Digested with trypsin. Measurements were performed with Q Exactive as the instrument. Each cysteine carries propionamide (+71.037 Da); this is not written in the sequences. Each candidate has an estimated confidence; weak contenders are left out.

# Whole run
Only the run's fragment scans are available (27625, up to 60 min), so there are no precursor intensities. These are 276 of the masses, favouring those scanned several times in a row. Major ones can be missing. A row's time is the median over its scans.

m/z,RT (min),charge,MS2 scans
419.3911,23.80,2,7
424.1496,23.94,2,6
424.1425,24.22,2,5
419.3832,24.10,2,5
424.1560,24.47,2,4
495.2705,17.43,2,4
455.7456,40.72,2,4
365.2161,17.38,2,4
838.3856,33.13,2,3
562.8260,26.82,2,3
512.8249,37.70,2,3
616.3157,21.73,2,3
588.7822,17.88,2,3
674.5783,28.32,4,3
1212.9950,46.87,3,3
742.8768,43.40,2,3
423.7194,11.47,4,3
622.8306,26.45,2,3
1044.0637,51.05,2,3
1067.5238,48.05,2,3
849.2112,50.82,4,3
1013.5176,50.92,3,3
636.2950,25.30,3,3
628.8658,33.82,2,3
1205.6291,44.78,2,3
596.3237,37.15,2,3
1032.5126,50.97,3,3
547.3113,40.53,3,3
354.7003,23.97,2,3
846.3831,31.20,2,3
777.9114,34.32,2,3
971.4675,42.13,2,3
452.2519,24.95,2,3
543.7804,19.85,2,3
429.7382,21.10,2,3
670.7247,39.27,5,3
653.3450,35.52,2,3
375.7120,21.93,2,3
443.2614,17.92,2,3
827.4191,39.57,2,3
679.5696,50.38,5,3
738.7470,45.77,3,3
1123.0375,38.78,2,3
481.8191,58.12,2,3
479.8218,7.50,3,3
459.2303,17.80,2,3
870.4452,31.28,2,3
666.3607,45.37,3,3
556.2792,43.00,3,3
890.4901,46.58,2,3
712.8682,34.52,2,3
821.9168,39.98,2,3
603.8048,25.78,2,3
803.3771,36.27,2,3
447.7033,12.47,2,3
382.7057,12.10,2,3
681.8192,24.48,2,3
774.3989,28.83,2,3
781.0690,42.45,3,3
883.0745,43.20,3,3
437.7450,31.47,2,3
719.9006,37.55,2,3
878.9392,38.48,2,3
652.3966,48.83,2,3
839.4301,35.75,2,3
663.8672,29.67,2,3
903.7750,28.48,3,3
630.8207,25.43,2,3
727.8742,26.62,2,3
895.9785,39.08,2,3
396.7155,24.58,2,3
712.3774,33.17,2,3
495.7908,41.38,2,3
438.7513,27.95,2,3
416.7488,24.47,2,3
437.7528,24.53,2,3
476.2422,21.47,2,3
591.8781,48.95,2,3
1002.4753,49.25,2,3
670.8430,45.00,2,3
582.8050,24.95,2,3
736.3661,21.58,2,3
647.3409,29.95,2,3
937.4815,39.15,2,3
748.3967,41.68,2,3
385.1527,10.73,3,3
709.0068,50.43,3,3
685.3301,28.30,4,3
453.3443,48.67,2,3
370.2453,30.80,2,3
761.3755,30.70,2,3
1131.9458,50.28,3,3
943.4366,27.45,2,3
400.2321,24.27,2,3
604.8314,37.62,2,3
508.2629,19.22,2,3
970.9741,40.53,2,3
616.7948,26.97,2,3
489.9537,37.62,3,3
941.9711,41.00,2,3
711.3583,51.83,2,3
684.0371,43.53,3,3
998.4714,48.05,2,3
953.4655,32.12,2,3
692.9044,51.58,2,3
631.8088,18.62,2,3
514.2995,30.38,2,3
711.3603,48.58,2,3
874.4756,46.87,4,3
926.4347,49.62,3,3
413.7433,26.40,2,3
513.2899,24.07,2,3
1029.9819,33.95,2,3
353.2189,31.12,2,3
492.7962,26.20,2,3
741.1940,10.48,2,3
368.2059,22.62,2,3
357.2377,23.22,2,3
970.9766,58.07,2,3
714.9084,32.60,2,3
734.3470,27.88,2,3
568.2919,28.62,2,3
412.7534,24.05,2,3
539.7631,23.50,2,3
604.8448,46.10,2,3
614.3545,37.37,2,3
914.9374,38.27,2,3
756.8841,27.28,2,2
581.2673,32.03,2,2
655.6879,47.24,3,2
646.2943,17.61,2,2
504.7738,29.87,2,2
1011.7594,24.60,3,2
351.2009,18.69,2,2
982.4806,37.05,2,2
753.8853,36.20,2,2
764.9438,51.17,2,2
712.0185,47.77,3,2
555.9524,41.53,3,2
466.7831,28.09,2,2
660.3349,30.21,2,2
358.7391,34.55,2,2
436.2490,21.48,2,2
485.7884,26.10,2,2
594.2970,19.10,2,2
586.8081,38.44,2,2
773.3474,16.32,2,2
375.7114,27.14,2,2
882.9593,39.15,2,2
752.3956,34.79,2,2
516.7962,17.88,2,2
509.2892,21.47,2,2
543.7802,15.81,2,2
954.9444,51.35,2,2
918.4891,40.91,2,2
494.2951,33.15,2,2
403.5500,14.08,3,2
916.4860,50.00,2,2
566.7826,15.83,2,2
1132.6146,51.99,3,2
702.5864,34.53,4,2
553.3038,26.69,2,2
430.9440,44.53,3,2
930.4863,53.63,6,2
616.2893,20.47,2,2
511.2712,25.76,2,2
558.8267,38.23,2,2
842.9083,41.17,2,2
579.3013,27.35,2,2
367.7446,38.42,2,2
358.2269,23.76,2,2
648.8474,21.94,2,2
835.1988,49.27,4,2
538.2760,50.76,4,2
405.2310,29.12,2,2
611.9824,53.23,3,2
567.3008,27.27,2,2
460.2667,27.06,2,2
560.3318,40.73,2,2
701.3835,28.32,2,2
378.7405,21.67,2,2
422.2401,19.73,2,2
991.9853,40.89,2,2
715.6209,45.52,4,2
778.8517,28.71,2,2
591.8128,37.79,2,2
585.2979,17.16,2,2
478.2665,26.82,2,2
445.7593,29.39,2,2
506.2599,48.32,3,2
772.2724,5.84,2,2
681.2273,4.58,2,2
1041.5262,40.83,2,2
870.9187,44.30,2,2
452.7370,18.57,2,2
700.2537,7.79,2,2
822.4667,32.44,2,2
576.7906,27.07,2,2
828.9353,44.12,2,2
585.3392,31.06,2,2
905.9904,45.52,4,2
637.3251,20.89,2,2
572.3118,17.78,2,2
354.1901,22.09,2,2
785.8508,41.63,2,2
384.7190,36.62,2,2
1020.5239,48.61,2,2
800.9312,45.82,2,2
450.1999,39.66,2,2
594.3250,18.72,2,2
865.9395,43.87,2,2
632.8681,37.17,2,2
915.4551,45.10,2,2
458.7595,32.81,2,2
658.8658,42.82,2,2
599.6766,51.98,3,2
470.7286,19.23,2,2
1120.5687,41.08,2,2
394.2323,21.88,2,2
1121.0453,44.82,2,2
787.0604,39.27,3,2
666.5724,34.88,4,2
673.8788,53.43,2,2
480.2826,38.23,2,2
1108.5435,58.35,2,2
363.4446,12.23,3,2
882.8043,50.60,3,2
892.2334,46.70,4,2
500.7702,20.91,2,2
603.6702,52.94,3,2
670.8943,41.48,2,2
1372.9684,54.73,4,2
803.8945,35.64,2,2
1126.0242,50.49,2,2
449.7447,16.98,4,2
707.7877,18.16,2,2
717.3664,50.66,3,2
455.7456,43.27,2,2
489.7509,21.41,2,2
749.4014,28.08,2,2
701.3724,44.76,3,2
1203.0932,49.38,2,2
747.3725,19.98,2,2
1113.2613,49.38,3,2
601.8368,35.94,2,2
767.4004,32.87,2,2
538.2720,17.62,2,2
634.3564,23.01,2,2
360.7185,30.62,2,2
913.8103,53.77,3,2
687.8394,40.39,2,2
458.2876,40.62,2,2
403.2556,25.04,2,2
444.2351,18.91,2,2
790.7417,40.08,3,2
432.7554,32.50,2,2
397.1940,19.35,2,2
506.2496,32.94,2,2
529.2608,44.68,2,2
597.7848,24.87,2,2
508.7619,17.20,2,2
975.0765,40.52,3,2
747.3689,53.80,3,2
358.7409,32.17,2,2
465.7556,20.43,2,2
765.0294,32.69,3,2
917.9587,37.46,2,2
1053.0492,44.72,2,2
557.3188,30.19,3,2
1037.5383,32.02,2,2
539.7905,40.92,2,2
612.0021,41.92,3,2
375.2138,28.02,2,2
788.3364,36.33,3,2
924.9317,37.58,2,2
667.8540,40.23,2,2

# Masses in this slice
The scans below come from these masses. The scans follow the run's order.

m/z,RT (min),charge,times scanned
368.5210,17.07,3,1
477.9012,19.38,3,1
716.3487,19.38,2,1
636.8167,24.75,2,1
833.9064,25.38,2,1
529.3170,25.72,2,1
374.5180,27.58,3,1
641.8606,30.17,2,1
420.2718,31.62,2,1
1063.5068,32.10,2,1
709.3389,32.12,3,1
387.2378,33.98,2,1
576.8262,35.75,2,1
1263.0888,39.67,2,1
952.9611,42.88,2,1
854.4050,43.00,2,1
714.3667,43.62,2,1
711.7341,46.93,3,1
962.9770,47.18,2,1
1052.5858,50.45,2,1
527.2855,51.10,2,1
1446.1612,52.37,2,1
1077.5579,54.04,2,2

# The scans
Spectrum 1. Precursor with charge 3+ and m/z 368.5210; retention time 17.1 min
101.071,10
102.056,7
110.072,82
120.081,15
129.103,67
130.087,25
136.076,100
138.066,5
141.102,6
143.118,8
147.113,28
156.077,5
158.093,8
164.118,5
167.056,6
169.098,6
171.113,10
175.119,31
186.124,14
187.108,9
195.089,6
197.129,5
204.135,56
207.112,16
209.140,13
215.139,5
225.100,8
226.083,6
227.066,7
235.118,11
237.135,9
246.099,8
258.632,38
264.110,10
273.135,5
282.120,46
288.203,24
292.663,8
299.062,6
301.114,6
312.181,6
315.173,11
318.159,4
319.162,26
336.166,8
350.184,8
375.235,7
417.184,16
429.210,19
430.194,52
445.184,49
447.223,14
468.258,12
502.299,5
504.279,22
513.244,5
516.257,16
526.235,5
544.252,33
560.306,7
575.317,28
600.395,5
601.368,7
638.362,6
Ranked matches:
1) GSHYVIQDGK, probability 99%
Fragment ions: imm. Q at 101.071, imm. H at 110.072, y1-H2O at 129.103, y1-NH3 at 130.087, imm. Y at 136.076, y1 at 147.113, y2-H2O at 186.124, y2-NH3 at 187.108, y2 at 204.135, internal SH at 225.100, b3-H2O at 264.110, b3 at 282.120, internal QDG at 301.114, y3 at 319.162, y4-H2O at 429.210, y4-NH3 at 430.194, b4 at 445.184, y4 at 447.223, internal YVIQ at 504.279, a5 at 516.257, b5 at 544.252, y5 at 560.306

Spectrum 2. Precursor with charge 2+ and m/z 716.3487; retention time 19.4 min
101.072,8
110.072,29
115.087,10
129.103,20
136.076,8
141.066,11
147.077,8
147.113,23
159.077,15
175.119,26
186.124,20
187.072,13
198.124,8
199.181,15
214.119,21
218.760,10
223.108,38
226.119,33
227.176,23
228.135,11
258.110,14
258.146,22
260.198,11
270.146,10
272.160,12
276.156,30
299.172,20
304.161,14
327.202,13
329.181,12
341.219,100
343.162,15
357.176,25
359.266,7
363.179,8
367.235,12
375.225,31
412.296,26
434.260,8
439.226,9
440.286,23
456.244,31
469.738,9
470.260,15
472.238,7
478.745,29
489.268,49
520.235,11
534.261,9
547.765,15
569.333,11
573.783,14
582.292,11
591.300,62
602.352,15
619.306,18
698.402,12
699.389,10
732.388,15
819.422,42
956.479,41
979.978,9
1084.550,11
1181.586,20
Ranked matches:
1) SYPQHSIVSEER, probability 99%
Fragment ions: imm. Q at 101.072, imm. H at 110.072, imm. Y at 136.076, y1 at 175.119, a2 at 223.108, y2 at 304.161, internal PQH at 363.179, y8-H2O++ at 469.738, y8++ at 478.745, y4 at 520.235, y9-NH3++ at 534.261, y10-H2O++ at 582.292, y10++ at 591.300, y5 at 619.306, y6 at 732.388, y7 at 819.422, y8 at 956.479, y9 at 1084.550, y10 at 1181.586

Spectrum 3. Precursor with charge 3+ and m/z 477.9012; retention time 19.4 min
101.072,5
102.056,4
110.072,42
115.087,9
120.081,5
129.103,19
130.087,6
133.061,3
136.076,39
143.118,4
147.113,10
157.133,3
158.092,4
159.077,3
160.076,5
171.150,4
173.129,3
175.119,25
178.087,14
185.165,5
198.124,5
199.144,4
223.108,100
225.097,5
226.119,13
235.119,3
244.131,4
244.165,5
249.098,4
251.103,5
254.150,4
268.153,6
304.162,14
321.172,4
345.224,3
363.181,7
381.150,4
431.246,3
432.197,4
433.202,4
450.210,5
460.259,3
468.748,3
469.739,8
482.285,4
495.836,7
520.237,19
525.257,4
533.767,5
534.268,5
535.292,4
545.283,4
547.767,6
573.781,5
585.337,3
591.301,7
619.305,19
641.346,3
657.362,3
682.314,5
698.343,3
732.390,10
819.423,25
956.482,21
The same neutral mass as scan 2, at another charge and at about the same time. Shared peaks include scan 2's y1, y2, y4, y5, y6, y7, y8 and y10++.
Ranked matches:
1) SYPQHSIVSEER, probability 99%
Fragment ions: imm. Q at 101.072, imm. E at 102.056, imm. H at 110.072, imm. Y at 136.076, y1-NH3 at 158.092, y1 at 175.119, internal PQ-CO at 198.124, a2 at 223.108, internal HS at 225.097, internal PQ at 226.119, b2 at 251.103, y2 at 304.162, internal PQH at 363.181, y3 at 433.202, internal PQHS at 450.210, y8-H2O++ at 469.739, y4 at 520.237, y9-H2O++ at 533.767, y9-H2O++ 13C at 534.268, y10++ at 591.301, y5 at 619.305, y6 at 732.390, y7 at 819.423, y8 at 956.482

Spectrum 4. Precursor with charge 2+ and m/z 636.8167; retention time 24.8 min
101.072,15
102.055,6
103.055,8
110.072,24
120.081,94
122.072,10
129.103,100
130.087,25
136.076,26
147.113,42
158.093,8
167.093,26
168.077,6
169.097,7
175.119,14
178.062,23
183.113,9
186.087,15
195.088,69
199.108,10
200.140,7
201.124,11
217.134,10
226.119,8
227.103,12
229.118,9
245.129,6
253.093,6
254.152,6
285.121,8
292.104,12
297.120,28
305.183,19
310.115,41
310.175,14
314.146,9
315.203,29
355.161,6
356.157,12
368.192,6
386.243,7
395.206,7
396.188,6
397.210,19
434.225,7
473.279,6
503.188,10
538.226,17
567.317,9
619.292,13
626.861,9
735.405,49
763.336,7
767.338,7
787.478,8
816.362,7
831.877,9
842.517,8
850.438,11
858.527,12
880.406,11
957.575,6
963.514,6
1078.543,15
Ranked matches:
1) GHDIDPAGLSYK, probability 99%
Fragment ions: imm. H at 110.072, y1-H2O at 129.103, y1-NH3 at 130.087, imm. Y at 136.076, y1 at 147.113, a2 at 167.093, b2 at 195.088, internal PAG at 226.119, b3-H2O at 292.104, b3 at 310.115, y2 at 310.175, y3 at 397.210, b5 at 538.226, y5 at 567.317, y7 at 735.405, b8 at 763.336, y8 at 850.438, y9 at 963.514, y10 at 1078.543

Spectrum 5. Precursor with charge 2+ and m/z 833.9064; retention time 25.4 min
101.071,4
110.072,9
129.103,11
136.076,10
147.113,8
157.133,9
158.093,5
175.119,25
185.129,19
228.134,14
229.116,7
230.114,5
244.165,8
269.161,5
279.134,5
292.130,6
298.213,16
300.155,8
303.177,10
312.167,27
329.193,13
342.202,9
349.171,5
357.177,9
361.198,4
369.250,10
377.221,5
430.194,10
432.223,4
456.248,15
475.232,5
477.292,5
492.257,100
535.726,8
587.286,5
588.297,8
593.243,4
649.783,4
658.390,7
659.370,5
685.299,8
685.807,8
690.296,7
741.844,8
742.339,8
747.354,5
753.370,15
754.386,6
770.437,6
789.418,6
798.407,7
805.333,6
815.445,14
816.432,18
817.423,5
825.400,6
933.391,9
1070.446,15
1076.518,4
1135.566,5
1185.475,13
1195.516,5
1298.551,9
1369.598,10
Ranked matches:
1) ALIALDHQDEEEQR, probability 99%
Fragment ions: imm. Q at 101.071, imm. H at 110.072, a2 at 157.133, y1-NH3 at 158.093, y1 at 175.119, b2 at 185.129, b3 at 298.213, internal ALD at 300.155, y2 at 303.177, b4 at 369.250, y3 at 432.223, y8++ at 535.726, y9++ at 593.243, y10++ at 649.783, y11++ at 685.299, y11++ 13C at 685.807, y5 at 690.296, y12++ at 741.844, y12++ 13C at 742.339, y6 at 805.333, precursor-NH3++ at 825.400, y7 at 933.391, y8 at 1070.446, y9 at 1185.475, y10 at 1298.551, y11 at 1369.598

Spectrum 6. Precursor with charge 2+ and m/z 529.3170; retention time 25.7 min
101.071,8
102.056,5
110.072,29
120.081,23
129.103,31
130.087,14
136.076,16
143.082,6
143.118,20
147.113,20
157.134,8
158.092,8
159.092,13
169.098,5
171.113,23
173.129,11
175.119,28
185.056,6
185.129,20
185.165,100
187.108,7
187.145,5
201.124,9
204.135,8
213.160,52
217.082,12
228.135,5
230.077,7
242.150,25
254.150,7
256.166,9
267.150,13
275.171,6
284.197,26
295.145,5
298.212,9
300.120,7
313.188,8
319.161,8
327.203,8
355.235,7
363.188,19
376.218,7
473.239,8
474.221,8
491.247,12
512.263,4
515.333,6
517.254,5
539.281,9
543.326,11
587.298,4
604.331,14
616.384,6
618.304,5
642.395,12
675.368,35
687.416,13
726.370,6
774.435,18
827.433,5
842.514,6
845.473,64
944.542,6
Ranked matches:
1) LVAVALQSEK, probability 99%
Fragment ions: imm. Q at 101.071, imm. E at 102.056, y1-H2O at 129.103, y1-NH3 at 130.087, internal VA-CO at 143.118, y1 at 147.113, internal AL-CO at 157.134, internal VA at 171.113, internal AL at 185.129, a2 at 185.165, b2 at 213.160, internal SE at 217.082, internal LQ at 242.150, b3 at 284.197, internal ALQ at 313.188, internal AVAL at 355.235, y3 at 363.188, y4-H2O at 473.239, y4-NH3 at 474.221, y4 at 491.247, y5-NH3 at 587.298, y5 at 604.331, y6 at 675.368, y7 at 774.435, y8 at 845.473, y9 at 944.542

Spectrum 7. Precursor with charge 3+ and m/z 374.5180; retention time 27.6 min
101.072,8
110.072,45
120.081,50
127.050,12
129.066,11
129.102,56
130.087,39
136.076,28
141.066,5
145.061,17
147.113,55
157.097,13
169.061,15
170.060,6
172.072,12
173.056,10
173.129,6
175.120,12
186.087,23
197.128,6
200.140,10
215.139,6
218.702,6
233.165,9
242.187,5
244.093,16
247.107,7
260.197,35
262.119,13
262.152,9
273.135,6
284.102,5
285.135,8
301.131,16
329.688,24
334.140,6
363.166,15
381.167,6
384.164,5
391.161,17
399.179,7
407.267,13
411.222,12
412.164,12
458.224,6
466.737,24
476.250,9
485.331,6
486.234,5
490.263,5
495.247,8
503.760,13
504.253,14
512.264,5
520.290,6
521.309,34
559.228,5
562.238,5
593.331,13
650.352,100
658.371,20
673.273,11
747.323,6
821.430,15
Ranked matches: none found

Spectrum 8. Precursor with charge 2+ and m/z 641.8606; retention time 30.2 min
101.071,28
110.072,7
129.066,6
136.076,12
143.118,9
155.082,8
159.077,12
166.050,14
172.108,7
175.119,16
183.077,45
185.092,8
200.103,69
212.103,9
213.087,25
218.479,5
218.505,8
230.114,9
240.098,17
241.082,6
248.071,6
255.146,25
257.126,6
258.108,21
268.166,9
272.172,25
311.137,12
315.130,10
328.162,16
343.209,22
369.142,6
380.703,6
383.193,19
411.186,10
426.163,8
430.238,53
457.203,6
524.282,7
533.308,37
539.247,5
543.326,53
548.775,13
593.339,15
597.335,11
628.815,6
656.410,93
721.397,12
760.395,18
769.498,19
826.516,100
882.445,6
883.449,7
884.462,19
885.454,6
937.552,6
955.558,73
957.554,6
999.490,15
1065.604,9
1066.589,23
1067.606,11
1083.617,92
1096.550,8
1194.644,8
Ranked matches:
1) AQQEGILLSAPR, probability 99%
Fragment ions: imm. Q at 101.071, internal SA at 159.077, a2 at 172.108, y1 at 175.119, b2-NH3 at 183.077, b2 at 200.103, internal QE-CO at 230.114, internal QE-H2O at 240.098, y2-NH3 at 255.146, internal QQ at 257.126, internal QE at 258.108, y2 at 272.172, b3-NH3 at 311.137, internal QEG at 315.130, b3 at 328.162, y3 at 343.209, y4 at 430.238, b4 at 457.203, y10-H2O++ at 533.308, y5 at 543.326, y11-H2O++ at 597.335, y6 at 656.410, y7 at 769.498, y8 at 826.516, y9-H2O at 937.552, y9 at 955.558, y10-H2O at 1065.604, y10-NH3 at 1066.589, y10 at 1083.617, y11-NH3 at 1194.644

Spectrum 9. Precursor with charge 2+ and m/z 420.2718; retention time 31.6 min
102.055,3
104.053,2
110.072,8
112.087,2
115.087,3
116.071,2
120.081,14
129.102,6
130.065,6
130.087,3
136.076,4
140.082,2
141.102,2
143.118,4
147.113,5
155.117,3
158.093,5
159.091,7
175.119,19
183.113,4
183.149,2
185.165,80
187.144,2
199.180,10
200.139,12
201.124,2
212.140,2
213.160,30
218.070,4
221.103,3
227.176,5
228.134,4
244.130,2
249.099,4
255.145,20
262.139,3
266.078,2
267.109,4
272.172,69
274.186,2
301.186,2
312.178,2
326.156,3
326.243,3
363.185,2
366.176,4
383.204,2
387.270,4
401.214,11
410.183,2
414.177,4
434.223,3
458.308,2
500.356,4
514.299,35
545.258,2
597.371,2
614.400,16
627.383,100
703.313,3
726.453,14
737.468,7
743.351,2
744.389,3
Ranked matches:
1) LVIEPIR, probability 15%
2) IVLEPIR, probability 15%
Mass alone cannot separate the I and L versions.
Fragment ions for the leading candidate: imm. E at 102.055, imm. R-NH3 at 112.087, y1-NH3 at 158.093, y1 at 175.119, a2 at 185.165, b2 at 213.160, b3 at 326.243, y4 at 514.299, y5 at 627.383, y6 at 726.453

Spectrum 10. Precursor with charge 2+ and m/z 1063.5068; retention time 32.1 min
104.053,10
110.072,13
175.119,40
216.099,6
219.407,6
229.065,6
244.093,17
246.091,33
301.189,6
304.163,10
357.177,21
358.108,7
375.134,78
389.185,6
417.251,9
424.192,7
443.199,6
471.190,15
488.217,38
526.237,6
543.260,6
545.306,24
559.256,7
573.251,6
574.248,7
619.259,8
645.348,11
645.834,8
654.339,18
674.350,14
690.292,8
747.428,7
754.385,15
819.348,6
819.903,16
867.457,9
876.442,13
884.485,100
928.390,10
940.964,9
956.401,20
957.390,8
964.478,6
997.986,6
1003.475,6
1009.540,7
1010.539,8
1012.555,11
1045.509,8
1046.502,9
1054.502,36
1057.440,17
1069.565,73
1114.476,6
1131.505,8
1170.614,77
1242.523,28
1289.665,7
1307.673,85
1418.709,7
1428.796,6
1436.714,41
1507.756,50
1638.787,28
Ranked matches:
1) MNELMAEHTGQPLEQIER, probability 99%
Fragment ions: imm. M at 104.053, imm. H at 110.072, y1 at 175.119, internal NE-CO at 216.099, b2-NH3 at 229.065, internal NE at 244.093, b2 at 246.091, y2 at 304.163, internal NEL at 357.177, b3-NH3 at 358.108, b3 at 375.134, y3 at 417.251, internal HTGQ at 424.192, b4-NH3 at 471.190, b4 at 488.217, y4 at 545.306, b5 at 619.259, y11-NH3++ at 645.834, y11++ at 654.339, y5 at 674.350, b6 at 690.292, y13++ at 754.385, b7 at 819.348, y14++ at 819.903, y7-NH3 at 867.457, y15++ at 876.442, y7 at 884.485, y16++ at 940.964, b8 at 956.401, y17++ at 997.986, y8 at 1012.555, precursor-H2O++ at 1054.502, b9 at 1057.440, y9 at 1069.565, b10 at 1114.476, y10 at 1170.614, b11 at 1242.523, y11-H2O at 1289.665, y11 at 1307.673, y12-H2O at 1418.709, y12 at 1436.714, y13 at 1507.756, y14 at 1638.787

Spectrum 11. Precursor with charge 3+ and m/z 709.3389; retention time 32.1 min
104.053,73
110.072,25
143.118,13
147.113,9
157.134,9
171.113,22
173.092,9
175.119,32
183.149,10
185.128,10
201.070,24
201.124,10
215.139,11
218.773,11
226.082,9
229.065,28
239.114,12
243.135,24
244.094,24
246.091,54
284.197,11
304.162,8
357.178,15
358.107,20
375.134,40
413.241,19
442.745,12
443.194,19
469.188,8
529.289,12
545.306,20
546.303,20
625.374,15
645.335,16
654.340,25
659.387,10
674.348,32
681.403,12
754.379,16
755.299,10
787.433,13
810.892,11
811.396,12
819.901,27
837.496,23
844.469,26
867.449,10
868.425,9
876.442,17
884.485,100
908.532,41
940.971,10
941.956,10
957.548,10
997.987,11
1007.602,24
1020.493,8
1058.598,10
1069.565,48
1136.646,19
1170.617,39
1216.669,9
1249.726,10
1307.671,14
Same neutral mass as scan 10, at another charge and at about the same time. Recurring here: scan 10's y10, y11, y11++, y13++, y14++, y15++, y16++ and y17++.
Ranked matches:
1) MNELMAEHTGQPLEQIER, probability 99%
Fragment ions: imm. M at 104.053, imm. H at 110.072, y1 at 175.119, internal EL-CO at 215.139, internal NE-H2O at 226.082, b2-NH3 at 229.065, internal HT at 239.114, internal EL at 243.135, internal NE at 244.094, b2 at 246.091, y2 at 304.162, internal NEL at 357.178, b3-NH3 at 358.107, b3 at 375.134, y7++ at 442.745, internal MAEH at 469.188, y4 at 545.306, y11-H2O++ at 645.335, y11++ at 654.340, y5 at 674.348, y13++ at 754.379, y6 at 787.433, y14-H2O++ at 810.892, y14-H2O++ 13C at 811.396, y14++ at 819.901, y15++ at 876.442, y7 at 884.485, y16++ at 940.971, y17++ at 997.987, y9 at 1069.565, y10 at 1170.617, y11 at 1307.671

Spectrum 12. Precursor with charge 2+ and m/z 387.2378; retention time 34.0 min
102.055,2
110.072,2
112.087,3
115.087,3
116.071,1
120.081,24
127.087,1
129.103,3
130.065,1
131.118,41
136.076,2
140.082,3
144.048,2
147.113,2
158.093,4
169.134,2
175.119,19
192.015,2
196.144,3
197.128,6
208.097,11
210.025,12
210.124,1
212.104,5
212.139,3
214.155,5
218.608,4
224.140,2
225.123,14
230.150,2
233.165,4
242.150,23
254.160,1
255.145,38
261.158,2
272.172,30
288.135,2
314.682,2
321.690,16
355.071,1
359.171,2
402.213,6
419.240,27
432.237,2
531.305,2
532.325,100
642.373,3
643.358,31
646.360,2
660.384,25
Ranked matches:
1) AVALFPR, probability 50%
Fragment ions: imm. R-NH3 at 112.087, imm. F at 120.081, y1-NH3 at 158.093, y1 at 175.119, a3 at 214.155, b3-H2O at 224.140, internal LF-CO at 233.165, b3 at 242.150, y2-H2O at 254.160, y2-NH3 at 255.145, internal LF at 261.158, y2 at 272.172, y3-NH3 at 402.213, y3 at 419.240, y4 at 532.325

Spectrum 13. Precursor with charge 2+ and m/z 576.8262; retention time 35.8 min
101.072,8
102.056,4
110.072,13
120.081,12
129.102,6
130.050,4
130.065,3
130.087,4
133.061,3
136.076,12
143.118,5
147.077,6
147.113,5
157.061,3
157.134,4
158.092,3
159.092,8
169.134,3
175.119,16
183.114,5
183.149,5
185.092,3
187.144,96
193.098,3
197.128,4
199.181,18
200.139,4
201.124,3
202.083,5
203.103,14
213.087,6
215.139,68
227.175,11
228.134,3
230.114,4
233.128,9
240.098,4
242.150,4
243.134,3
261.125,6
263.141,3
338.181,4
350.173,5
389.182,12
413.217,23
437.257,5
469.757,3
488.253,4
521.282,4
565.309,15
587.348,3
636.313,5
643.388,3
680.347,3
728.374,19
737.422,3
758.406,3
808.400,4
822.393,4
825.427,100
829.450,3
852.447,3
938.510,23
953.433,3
Ranked matches:
1) TLLPYQVYR, probability 99%
Fragment ions: imm. Q at 101.072, imm. Y at 136.076, y1-NH3 at 158.092, y1 at 175.119, a2 at 187.144, b2-H2O at 197.128, internal LL-CO at 199.181, internal QV-CO at 200.139, b2 at 215.139, internal LL at 227.175, internal QV at 228.134, internal PY-CO at 233.128, internal PY at 261.125, internal VY at 263.141, y2 at 338.181, internal PYQ at 389.182, y6++ at 413.217, y7++ at 469.757, internal PYQV at 488.253, y4 at 565.309, y5 at 728.374, y6-NH3 at 808.400, y6 at 825.427, y7 at 938.510

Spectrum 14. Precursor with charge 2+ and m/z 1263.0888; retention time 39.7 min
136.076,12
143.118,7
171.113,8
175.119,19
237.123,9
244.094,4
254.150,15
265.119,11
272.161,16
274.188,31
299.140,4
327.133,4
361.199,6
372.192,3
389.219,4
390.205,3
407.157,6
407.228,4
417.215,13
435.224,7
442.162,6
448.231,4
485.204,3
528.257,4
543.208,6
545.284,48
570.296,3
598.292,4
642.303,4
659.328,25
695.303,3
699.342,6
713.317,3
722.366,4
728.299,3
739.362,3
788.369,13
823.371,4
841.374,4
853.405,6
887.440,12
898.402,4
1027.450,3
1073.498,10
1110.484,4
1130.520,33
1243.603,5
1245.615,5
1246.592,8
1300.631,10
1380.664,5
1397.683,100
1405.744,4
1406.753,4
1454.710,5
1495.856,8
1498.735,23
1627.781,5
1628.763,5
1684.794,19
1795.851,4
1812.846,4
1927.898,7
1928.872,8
Ranked matches:
1) GITYYDQGETPGLGGEVENPSWR, probability 99%
Fragment ions: imm. Y at 136.076, a2 at 143.118, b2 at 171.113, y1 at 175.119, internal TY-CO at 237.123, internal DQ at 244.094, b3-H2O at 254.150, internal TY at 265.119, b3 at 272.161, internal YY-CO at 299.140, internal YY at 327.133, y2 at 361.199, internal YDQ at 407.157, a4 at 407.228, b4-H2O at 417.215, b4 at 435.224, internal YYD at 442.162, y3 at 448.231, y4-NH3 at 528.257, internal TYYD at 543.208, y4 at 545.284, a5 at 570.296, b5 at 598.292, y5-NH3 at 642.303, y5 at 659.328, b6-H2O at 695.303, y13++ at 699.342, b6 at 713.317, y6 at 788.369, b7-H2O at 823.371, b7 at 841.374, y7 at 887.440, b8 at 898.402, b9 at 1027.450, y9 at 1073.498, b10-H2O at 1110.484, y10 at 1130.520, y11 at 1243.603, y12 at 1300.631, y13-NH3 at 1380.664, y13 at 1397.683, y14 at 1498.735, y15 at 1627.781, y16 at 1684.794, y17 at 1812.846, y18 at 1927.898

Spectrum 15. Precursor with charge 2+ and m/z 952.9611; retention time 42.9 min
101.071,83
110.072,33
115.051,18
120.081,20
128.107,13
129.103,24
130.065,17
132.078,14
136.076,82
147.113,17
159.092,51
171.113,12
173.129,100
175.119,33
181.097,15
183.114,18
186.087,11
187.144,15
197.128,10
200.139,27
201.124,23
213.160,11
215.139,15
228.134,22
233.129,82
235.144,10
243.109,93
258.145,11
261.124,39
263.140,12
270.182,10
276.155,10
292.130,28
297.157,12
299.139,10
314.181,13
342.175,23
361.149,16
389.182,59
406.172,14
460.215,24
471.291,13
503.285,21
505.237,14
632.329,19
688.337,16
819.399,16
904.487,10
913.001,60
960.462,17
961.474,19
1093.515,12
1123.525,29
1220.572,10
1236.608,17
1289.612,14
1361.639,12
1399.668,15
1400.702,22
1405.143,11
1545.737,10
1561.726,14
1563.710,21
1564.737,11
Ranked matches:
1) GGQVYYLYNDVENIEK selected as M+1, probability 99%
Fragment ions: imm. Q at 101.071, b2 at 115.051, y1-H2O at 129.103, imm. Y at 136.076, y1 at 147.113, b3 at 243.109, y2-H2O at 258.145, y2 at 276.155, a4 at 314.181, b4 at 342.175, y4 at 503.285, b5 at 505.237, y5 at 632.329, y8 at 960.462, y8 13C at 961.474, y9 at 1123.525, y10 at 1236.608, y11 at 1399.668, y12-NH3 at 1545.737

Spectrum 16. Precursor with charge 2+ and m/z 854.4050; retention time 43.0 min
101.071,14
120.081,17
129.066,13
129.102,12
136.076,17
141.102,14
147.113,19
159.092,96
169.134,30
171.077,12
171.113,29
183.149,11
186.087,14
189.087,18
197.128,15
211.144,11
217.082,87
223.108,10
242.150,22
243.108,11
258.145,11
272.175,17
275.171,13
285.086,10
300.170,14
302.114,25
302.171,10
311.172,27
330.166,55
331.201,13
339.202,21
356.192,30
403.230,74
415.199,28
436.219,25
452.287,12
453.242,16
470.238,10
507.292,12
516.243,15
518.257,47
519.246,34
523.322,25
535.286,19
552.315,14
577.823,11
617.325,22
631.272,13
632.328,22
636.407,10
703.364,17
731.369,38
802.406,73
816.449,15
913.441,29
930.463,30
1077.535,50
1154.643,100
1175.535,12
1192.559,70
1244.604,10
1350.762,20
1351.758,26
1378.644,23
Ranked matches:
1) TDLWDFQANVDGAQK, probability 99%
Fragment ions: imm. Q at 101.071, imm. F at 120.081, internal GA at 129.066, y1-H2O at 129.102, y1 at 147.113, imm. W at 159.092, internal AN at 186.087, a2 at 189.087, b2 at 217.082, y2-NH3 at 258.145, internal LW-CO at 272.175, y2 at 275.171, internal LW at 300.170, internal WD at 302.114, a3 at 302.171, b3 at 330.166, y4 at 403.230, internal DLW at 415.199, b4 at 516.243, y5 at 518.257, y6 at 617.325, b5 at 631.272, y7 at 731.369, y8 at 802.406, y9-NH3 at 913.441, y9 at 930.463, y10 at 1077.535, y11-NH3 at 1175.535, y11 at 1192.559, y12 at 1378.644
Further peaks fit a co-eluting peptide: LGANPVPLQLAIGAEDK/2 at m/z 853.48, with b2 at 171.113, b3 at 242.150, b4 at 356.192, b6 at 552.315, y6 at 632.328, y7 at 703.364, y8 at 816.449, y11 at 1154.643, y13 at 1350.762

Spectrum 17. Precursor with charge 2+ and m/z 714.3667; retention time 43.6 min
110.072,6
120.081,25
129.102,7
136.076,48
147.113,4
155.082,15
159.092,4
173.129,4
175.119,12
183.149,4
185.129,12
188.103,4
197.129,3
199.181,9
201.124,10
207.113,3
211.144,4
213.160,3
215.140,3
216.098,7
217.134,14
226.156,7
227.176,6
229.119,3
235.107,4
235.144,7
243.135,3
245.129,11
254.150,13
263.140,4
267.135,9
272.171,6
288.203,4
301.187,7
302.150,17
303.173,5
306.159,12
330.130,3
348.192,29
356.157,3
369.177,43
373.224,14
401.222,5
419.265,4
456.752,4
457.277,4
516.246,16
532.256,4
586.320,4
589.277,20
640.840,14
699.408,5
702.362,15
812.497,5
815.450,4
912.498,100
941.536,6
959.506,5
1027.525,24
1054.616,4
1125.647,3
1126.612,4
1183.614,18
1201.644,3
Ranked matches:
1) FPGVDPILGPEMR, probability 90%
Fragment ions: imm. F at 120.081, internal PG at 155.082, y1 at 175.119, internal PI-CO at 183.149, internal IL-CO at 199.181, internal PI at 211.144, a2 at 217.134, internal IL at 227.176, b2 at 245.129, internal PGV at 254.150, b3 at 302.150, y2 at 306.159, internal PGVD at 369.177, a4 at 373.224, b4 at 401.222, y8++ at 456.752, b5 at 516.246, y4 at 532.256, y5 at 589.277, y12++ at 640.840, y6 at 702.362, y7 at 815.450, y8 at 912.498, y9 at 1027.525, y11 at 1183.614

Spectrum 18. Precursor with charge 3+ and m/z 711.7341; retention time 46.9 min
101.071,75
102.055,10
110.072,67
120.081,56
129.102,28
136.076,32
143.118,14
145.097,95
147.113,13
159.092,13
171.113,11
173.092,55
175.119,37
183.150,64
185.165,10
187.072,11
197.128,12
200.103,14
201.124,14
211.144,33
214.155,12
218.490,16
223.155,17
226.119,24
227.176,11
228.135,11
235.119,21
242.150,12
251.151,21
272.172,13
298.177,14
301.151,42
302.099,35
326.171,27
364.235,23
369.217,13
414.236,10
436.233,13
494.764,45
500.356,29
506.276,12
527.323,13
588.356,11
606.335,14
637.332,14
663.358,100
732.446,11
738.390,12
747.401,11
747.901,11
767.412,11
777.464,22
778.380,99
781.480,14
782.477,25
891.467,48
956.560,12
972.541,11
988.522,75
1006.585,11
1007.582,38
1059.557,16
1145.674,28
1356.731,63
Ranked matches:
1) TAQILLHPSLAPLDGGINFR, probability 99%
Fragment ions: imm. Q at 101.071, imm. H at 110.072, imm. F at 120.081, internal GI-CO at 143.118, a2 at 145.097, internal GI at 171.113, b2 at 173.092, y1 at 175.119, internal PL-CO at 183.150, internal AQ at 200.103, internal SL at 201.124, internal PL at 211.144, internal QI-CO at 214.155, internal LH-CO at 223.155, internal IL at 227.176, internal IN at 228.135, internal HP at 235.119, internal QI at 242.150, internal LH at 251.151, internal PSL at 298.177, b3 at 301.151, internal PLD at 326.171, internal LLH at 364.235, b4 at 414.236, y3 at 436.233, y9++ at 494.764, b5 at 527.323, y5 at 606.335, y6 at 663.358, y14-H2O++ at 738.390, y14++ at 747.401, y14++ 13C at 747.901, b7 at 777.464, y7 at 778.380, y8 at 891.467, y18-NH3++ at 972.541, y9 at 988.522, y19-H2O++ at 1007.582, y10 at 1059.557, b11 at 1145.674, y13 at 1356.731

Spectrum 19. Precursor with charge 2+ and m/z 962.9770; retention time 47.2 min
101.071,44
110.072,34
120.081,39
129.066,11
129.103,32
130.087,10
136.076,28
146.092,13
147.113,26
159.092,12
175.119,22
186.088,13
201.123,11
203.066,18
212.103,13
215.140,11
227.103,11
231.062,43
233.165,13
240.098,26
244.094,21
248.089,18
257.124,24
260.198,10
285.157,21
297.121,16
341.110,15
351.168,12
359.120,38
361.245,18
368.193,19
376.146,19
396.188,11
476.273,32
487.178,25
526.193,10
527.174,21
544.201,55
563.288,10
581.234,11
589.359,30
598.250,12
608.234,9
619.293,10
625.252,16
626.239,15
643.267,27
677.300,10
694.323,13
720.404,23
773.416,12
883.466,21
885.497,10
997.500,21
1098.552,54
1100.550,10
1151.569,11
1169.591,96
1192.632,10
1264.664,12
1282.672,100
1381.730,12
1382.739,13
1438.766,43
Ranked matches:
1) DDQQGVIATNYMLDTLK, probability 90%
Fragment ions: imm. Q at 101.071, y1-H2O at 129.103, y1-NH3 at 130.087, imm. Y at 136.076, y1 at 147.113, internal QG at 186.088, a2 at 203.066, internal TL at 215.140, b2 at 231.062, internal DQ at 244.094, internal QQ at 257.124, y2 at 260.198, internal QGV at 285.157, b3-H2O at 341.110, b3 at 359.120, y3 at 361.245, y4 at 476.273, b4 at 487.178, b5-H2O at 526.193, b5-NH3 at 527.174, b5 at 544.201, y5 at 589.359, b6-H2O at 625.252, b6-NH3 at 626.239, b6 at 643.267, y6 at 720.404, y7 at 883.466, y8 at 997.500, y9 at 1098.552, y10-H2O at 1151.569, y10 at 1169.591, y11-H2O at 1264.664, y11 at 1282.672, y12 at 1381.730, y12 13C at 1382.739, y13 at 1438.766

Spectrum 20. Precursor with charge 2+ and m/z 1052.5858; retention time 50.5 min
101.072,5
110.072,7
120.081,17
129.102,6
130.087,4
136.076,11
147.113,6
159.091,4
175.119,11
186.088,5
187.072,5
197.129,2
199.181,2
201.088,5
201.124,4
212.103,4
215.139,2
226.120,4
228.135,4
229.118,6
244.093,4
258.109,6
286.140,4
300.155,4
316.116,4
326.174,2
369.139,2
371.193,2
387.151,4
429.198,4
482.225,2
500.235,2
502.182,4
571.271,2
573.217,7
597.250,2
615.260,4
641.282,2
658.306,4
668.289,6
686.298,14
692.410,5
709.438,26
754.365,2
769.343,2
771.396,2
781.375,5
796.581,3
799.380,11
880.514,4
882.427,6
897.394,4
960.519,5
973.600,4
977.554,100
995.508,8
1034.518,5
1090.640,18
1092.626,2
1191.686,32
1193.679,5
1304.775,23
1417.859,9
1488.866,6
Ranked matches:
1) LDAEGEALLTIPGNPPNLLR selected as M+1, probability 99%
Fragment ions: y1 at 175.119, internal DA at 187.072, internal LT-H2O at 197.129, internal AE at 201.088, a2 at 201.124, internal NP at 212.103, internal LT at 215.139, internal NL at 228.135, b2 at 229.118, internal AEG at 258.109, b3 at 300.155, internal DAE at 316.116, internal GEAL at 371.193, internal AEGE at 387.151, b4 at 429.198, b6-H2O at 597.250, b6 at 615.260, a7 at 658.306, b7-H2O at 668.289, b7 at 686.298, y6-NH3 at 692.410, y6 at 709.438, b8-H2O at 781.375, b8 at 799.380, y8 at 880.514, y9-NH3 at 960.519, y9 at 977.554, b10-H2O at 995.508, y10 at 1090.640, y11 at 1191.686, y12 at 1304.775, y13 at 1417.859

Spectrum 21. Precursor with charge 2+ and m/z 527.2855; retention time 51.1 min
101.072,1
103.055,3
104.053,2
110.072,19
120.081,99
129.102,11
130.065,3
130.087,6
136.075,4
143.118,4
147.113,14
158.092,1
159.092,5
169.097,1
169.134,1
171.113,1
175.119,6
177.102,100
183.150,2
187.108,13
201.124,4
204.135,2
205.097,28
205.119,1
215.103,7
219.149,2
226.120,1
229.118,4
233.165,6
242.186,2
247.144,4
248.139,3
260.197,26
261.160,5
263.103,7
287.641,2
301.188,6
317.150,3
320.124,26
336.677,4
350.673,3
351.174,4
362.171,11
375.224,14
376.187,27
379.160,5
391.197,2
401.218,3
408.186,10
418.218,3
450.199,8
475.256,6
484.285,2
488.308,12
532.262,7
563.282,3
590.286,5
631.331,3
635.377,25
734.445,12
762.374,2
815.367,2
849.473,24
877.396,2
Ranked matches:
1) GFDVFLDLK, probability 99%
Fragment ions: imm. F at 120.081, y1-H2O at 129.102, y1-NH3 at 130.087, y1 at 147.113, a2 at 177.102, internal DV-CO at 187.108, internal LD-CO at 201.124, b2 at 205.097, internal DV at 215.103, internal VF-CO at 219.149, internal LD at 229.118, internal FL-CO at 233.165, y2-H2O at 242.186, internal VF at 247.144, y2 at 260.197, internal FL at 261.160, internal FD at 263.103, b3 at 320.124, internal FDV at 362.171, y3 at 375.224, internal FLD at 376.187, internal DVFL at 475.256, y4 at 488.308, y5 at 635.377, y6 at 734.445, y7 at 849.473

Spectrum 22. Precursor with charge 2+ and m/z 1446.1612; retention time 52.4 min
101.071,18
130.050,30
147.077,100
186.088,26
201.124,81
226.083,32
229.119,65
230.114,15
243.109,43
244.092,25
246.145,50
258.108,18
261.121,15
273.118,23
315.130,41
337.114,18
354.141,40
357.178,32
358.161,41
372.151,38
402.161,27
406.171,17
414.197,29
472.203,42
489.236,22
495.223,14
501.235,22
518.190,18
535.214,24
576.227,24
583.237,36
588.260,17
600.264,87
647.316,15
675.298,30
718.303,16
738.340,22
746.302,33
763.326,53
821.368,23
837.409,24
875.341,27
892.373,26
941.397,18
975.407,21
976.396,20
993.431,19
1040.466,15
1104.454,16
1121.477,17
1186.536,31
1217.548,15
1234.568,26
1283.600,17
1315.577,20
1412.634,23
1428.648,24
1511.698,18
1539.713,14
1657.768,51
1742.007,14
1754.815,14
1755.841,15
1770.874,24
Ranked matches: unknown

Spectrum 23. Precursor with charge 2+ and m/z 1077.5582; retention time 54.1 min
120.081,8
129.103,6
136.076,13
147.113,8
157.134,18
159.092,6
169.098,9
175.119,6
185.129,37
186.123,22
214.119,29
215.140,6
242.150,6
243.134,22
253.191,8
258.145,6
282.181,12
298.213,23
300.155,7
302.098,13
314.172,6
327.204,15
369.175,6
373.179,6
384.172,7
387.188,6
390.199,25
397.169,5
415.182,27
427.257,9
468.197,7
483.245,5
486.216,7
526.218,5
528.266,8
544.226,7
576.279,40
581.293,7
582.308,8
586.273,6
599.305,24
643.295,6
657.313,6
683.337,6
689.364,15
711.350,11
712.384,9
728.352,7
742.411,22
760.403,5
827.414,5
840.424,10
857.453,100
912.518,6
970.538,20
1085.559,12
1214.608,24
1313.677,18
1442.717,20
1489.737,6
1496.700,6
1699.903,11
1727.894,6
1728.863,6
Ranked matches:
1) ALIEGDIEVEDIPALWNEK, probability 99%
Fragment ions: y1-H2O at 129.103, y1 at 147.113, a2 at 157.134, imm. W at 159.092, internal PA at 169.098, b2 at 185.129, internal IE-CO at 215.140, internal IE at 243.134, y2-H2O at 258.145, internal IPA at 282.181, b3 at 298.213, internal IEG at 300.155, internal EGD at 302.098, y3 at 390.199, internal IEGD at 415.182, b4 at 427.257, y4 at 576.279, b6-H2O at 581.293, internal PALWN at 582.308, b6 at 599.305, y5 at 689.364, internal PALWNE at 711.350, b7 at 712.384, y6 at 760.403, y7-NH3 at 840.424, y7 at 857.453, y8 at 970.538, y9 at 1085.559, y10 at 1214.608, y11 at 1313.677, y12 at 1442.717

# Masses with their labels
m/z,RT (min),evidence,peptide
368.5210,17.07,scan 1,GSHYVIQDGK
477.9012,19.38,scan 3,SYPQHSIVSEER
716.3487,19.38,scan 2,SYPQHSIVSEER
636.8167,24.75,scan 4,GHDIDPAGLSYK
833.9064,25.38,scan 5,ALIALDHQDEEEQR
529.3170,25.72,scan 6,LVAVALQSEK
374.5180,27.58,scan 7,no label
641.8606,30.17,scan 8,AQQEGILLSAPR
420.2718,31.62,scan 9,LVIEPIR (only a guess)
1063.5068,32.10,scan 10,MNELMAEHTGQPLEQIER
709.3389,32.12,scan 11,MNELMAEHTGQPLEQIER
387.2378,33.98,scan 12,AVALFPR (uncertain)
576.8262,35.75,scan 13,TLLPYQVYR
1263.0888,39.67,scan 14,GITYYDQGETPGLGGEVENPSWR
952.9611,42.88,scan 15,GGQVYYLYNDVENIEK selected as M+1
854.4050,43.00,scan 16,TDLWDFQANVDGAQK
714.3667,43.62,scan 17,FPGVDPILGPEMR
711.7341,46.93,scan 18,TAQILLHPSLAPLDGGINFR
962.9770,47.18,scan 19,DDQQGVIATNYMLDTLK
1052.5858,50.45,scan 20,LDAEGEALLTIPGNPPNLLR selected as M+1
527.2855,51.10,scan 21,GFDVFLDLK
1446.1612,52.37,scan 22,no label
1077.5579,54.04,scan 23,ALIEGDIEVEDIPALWNEK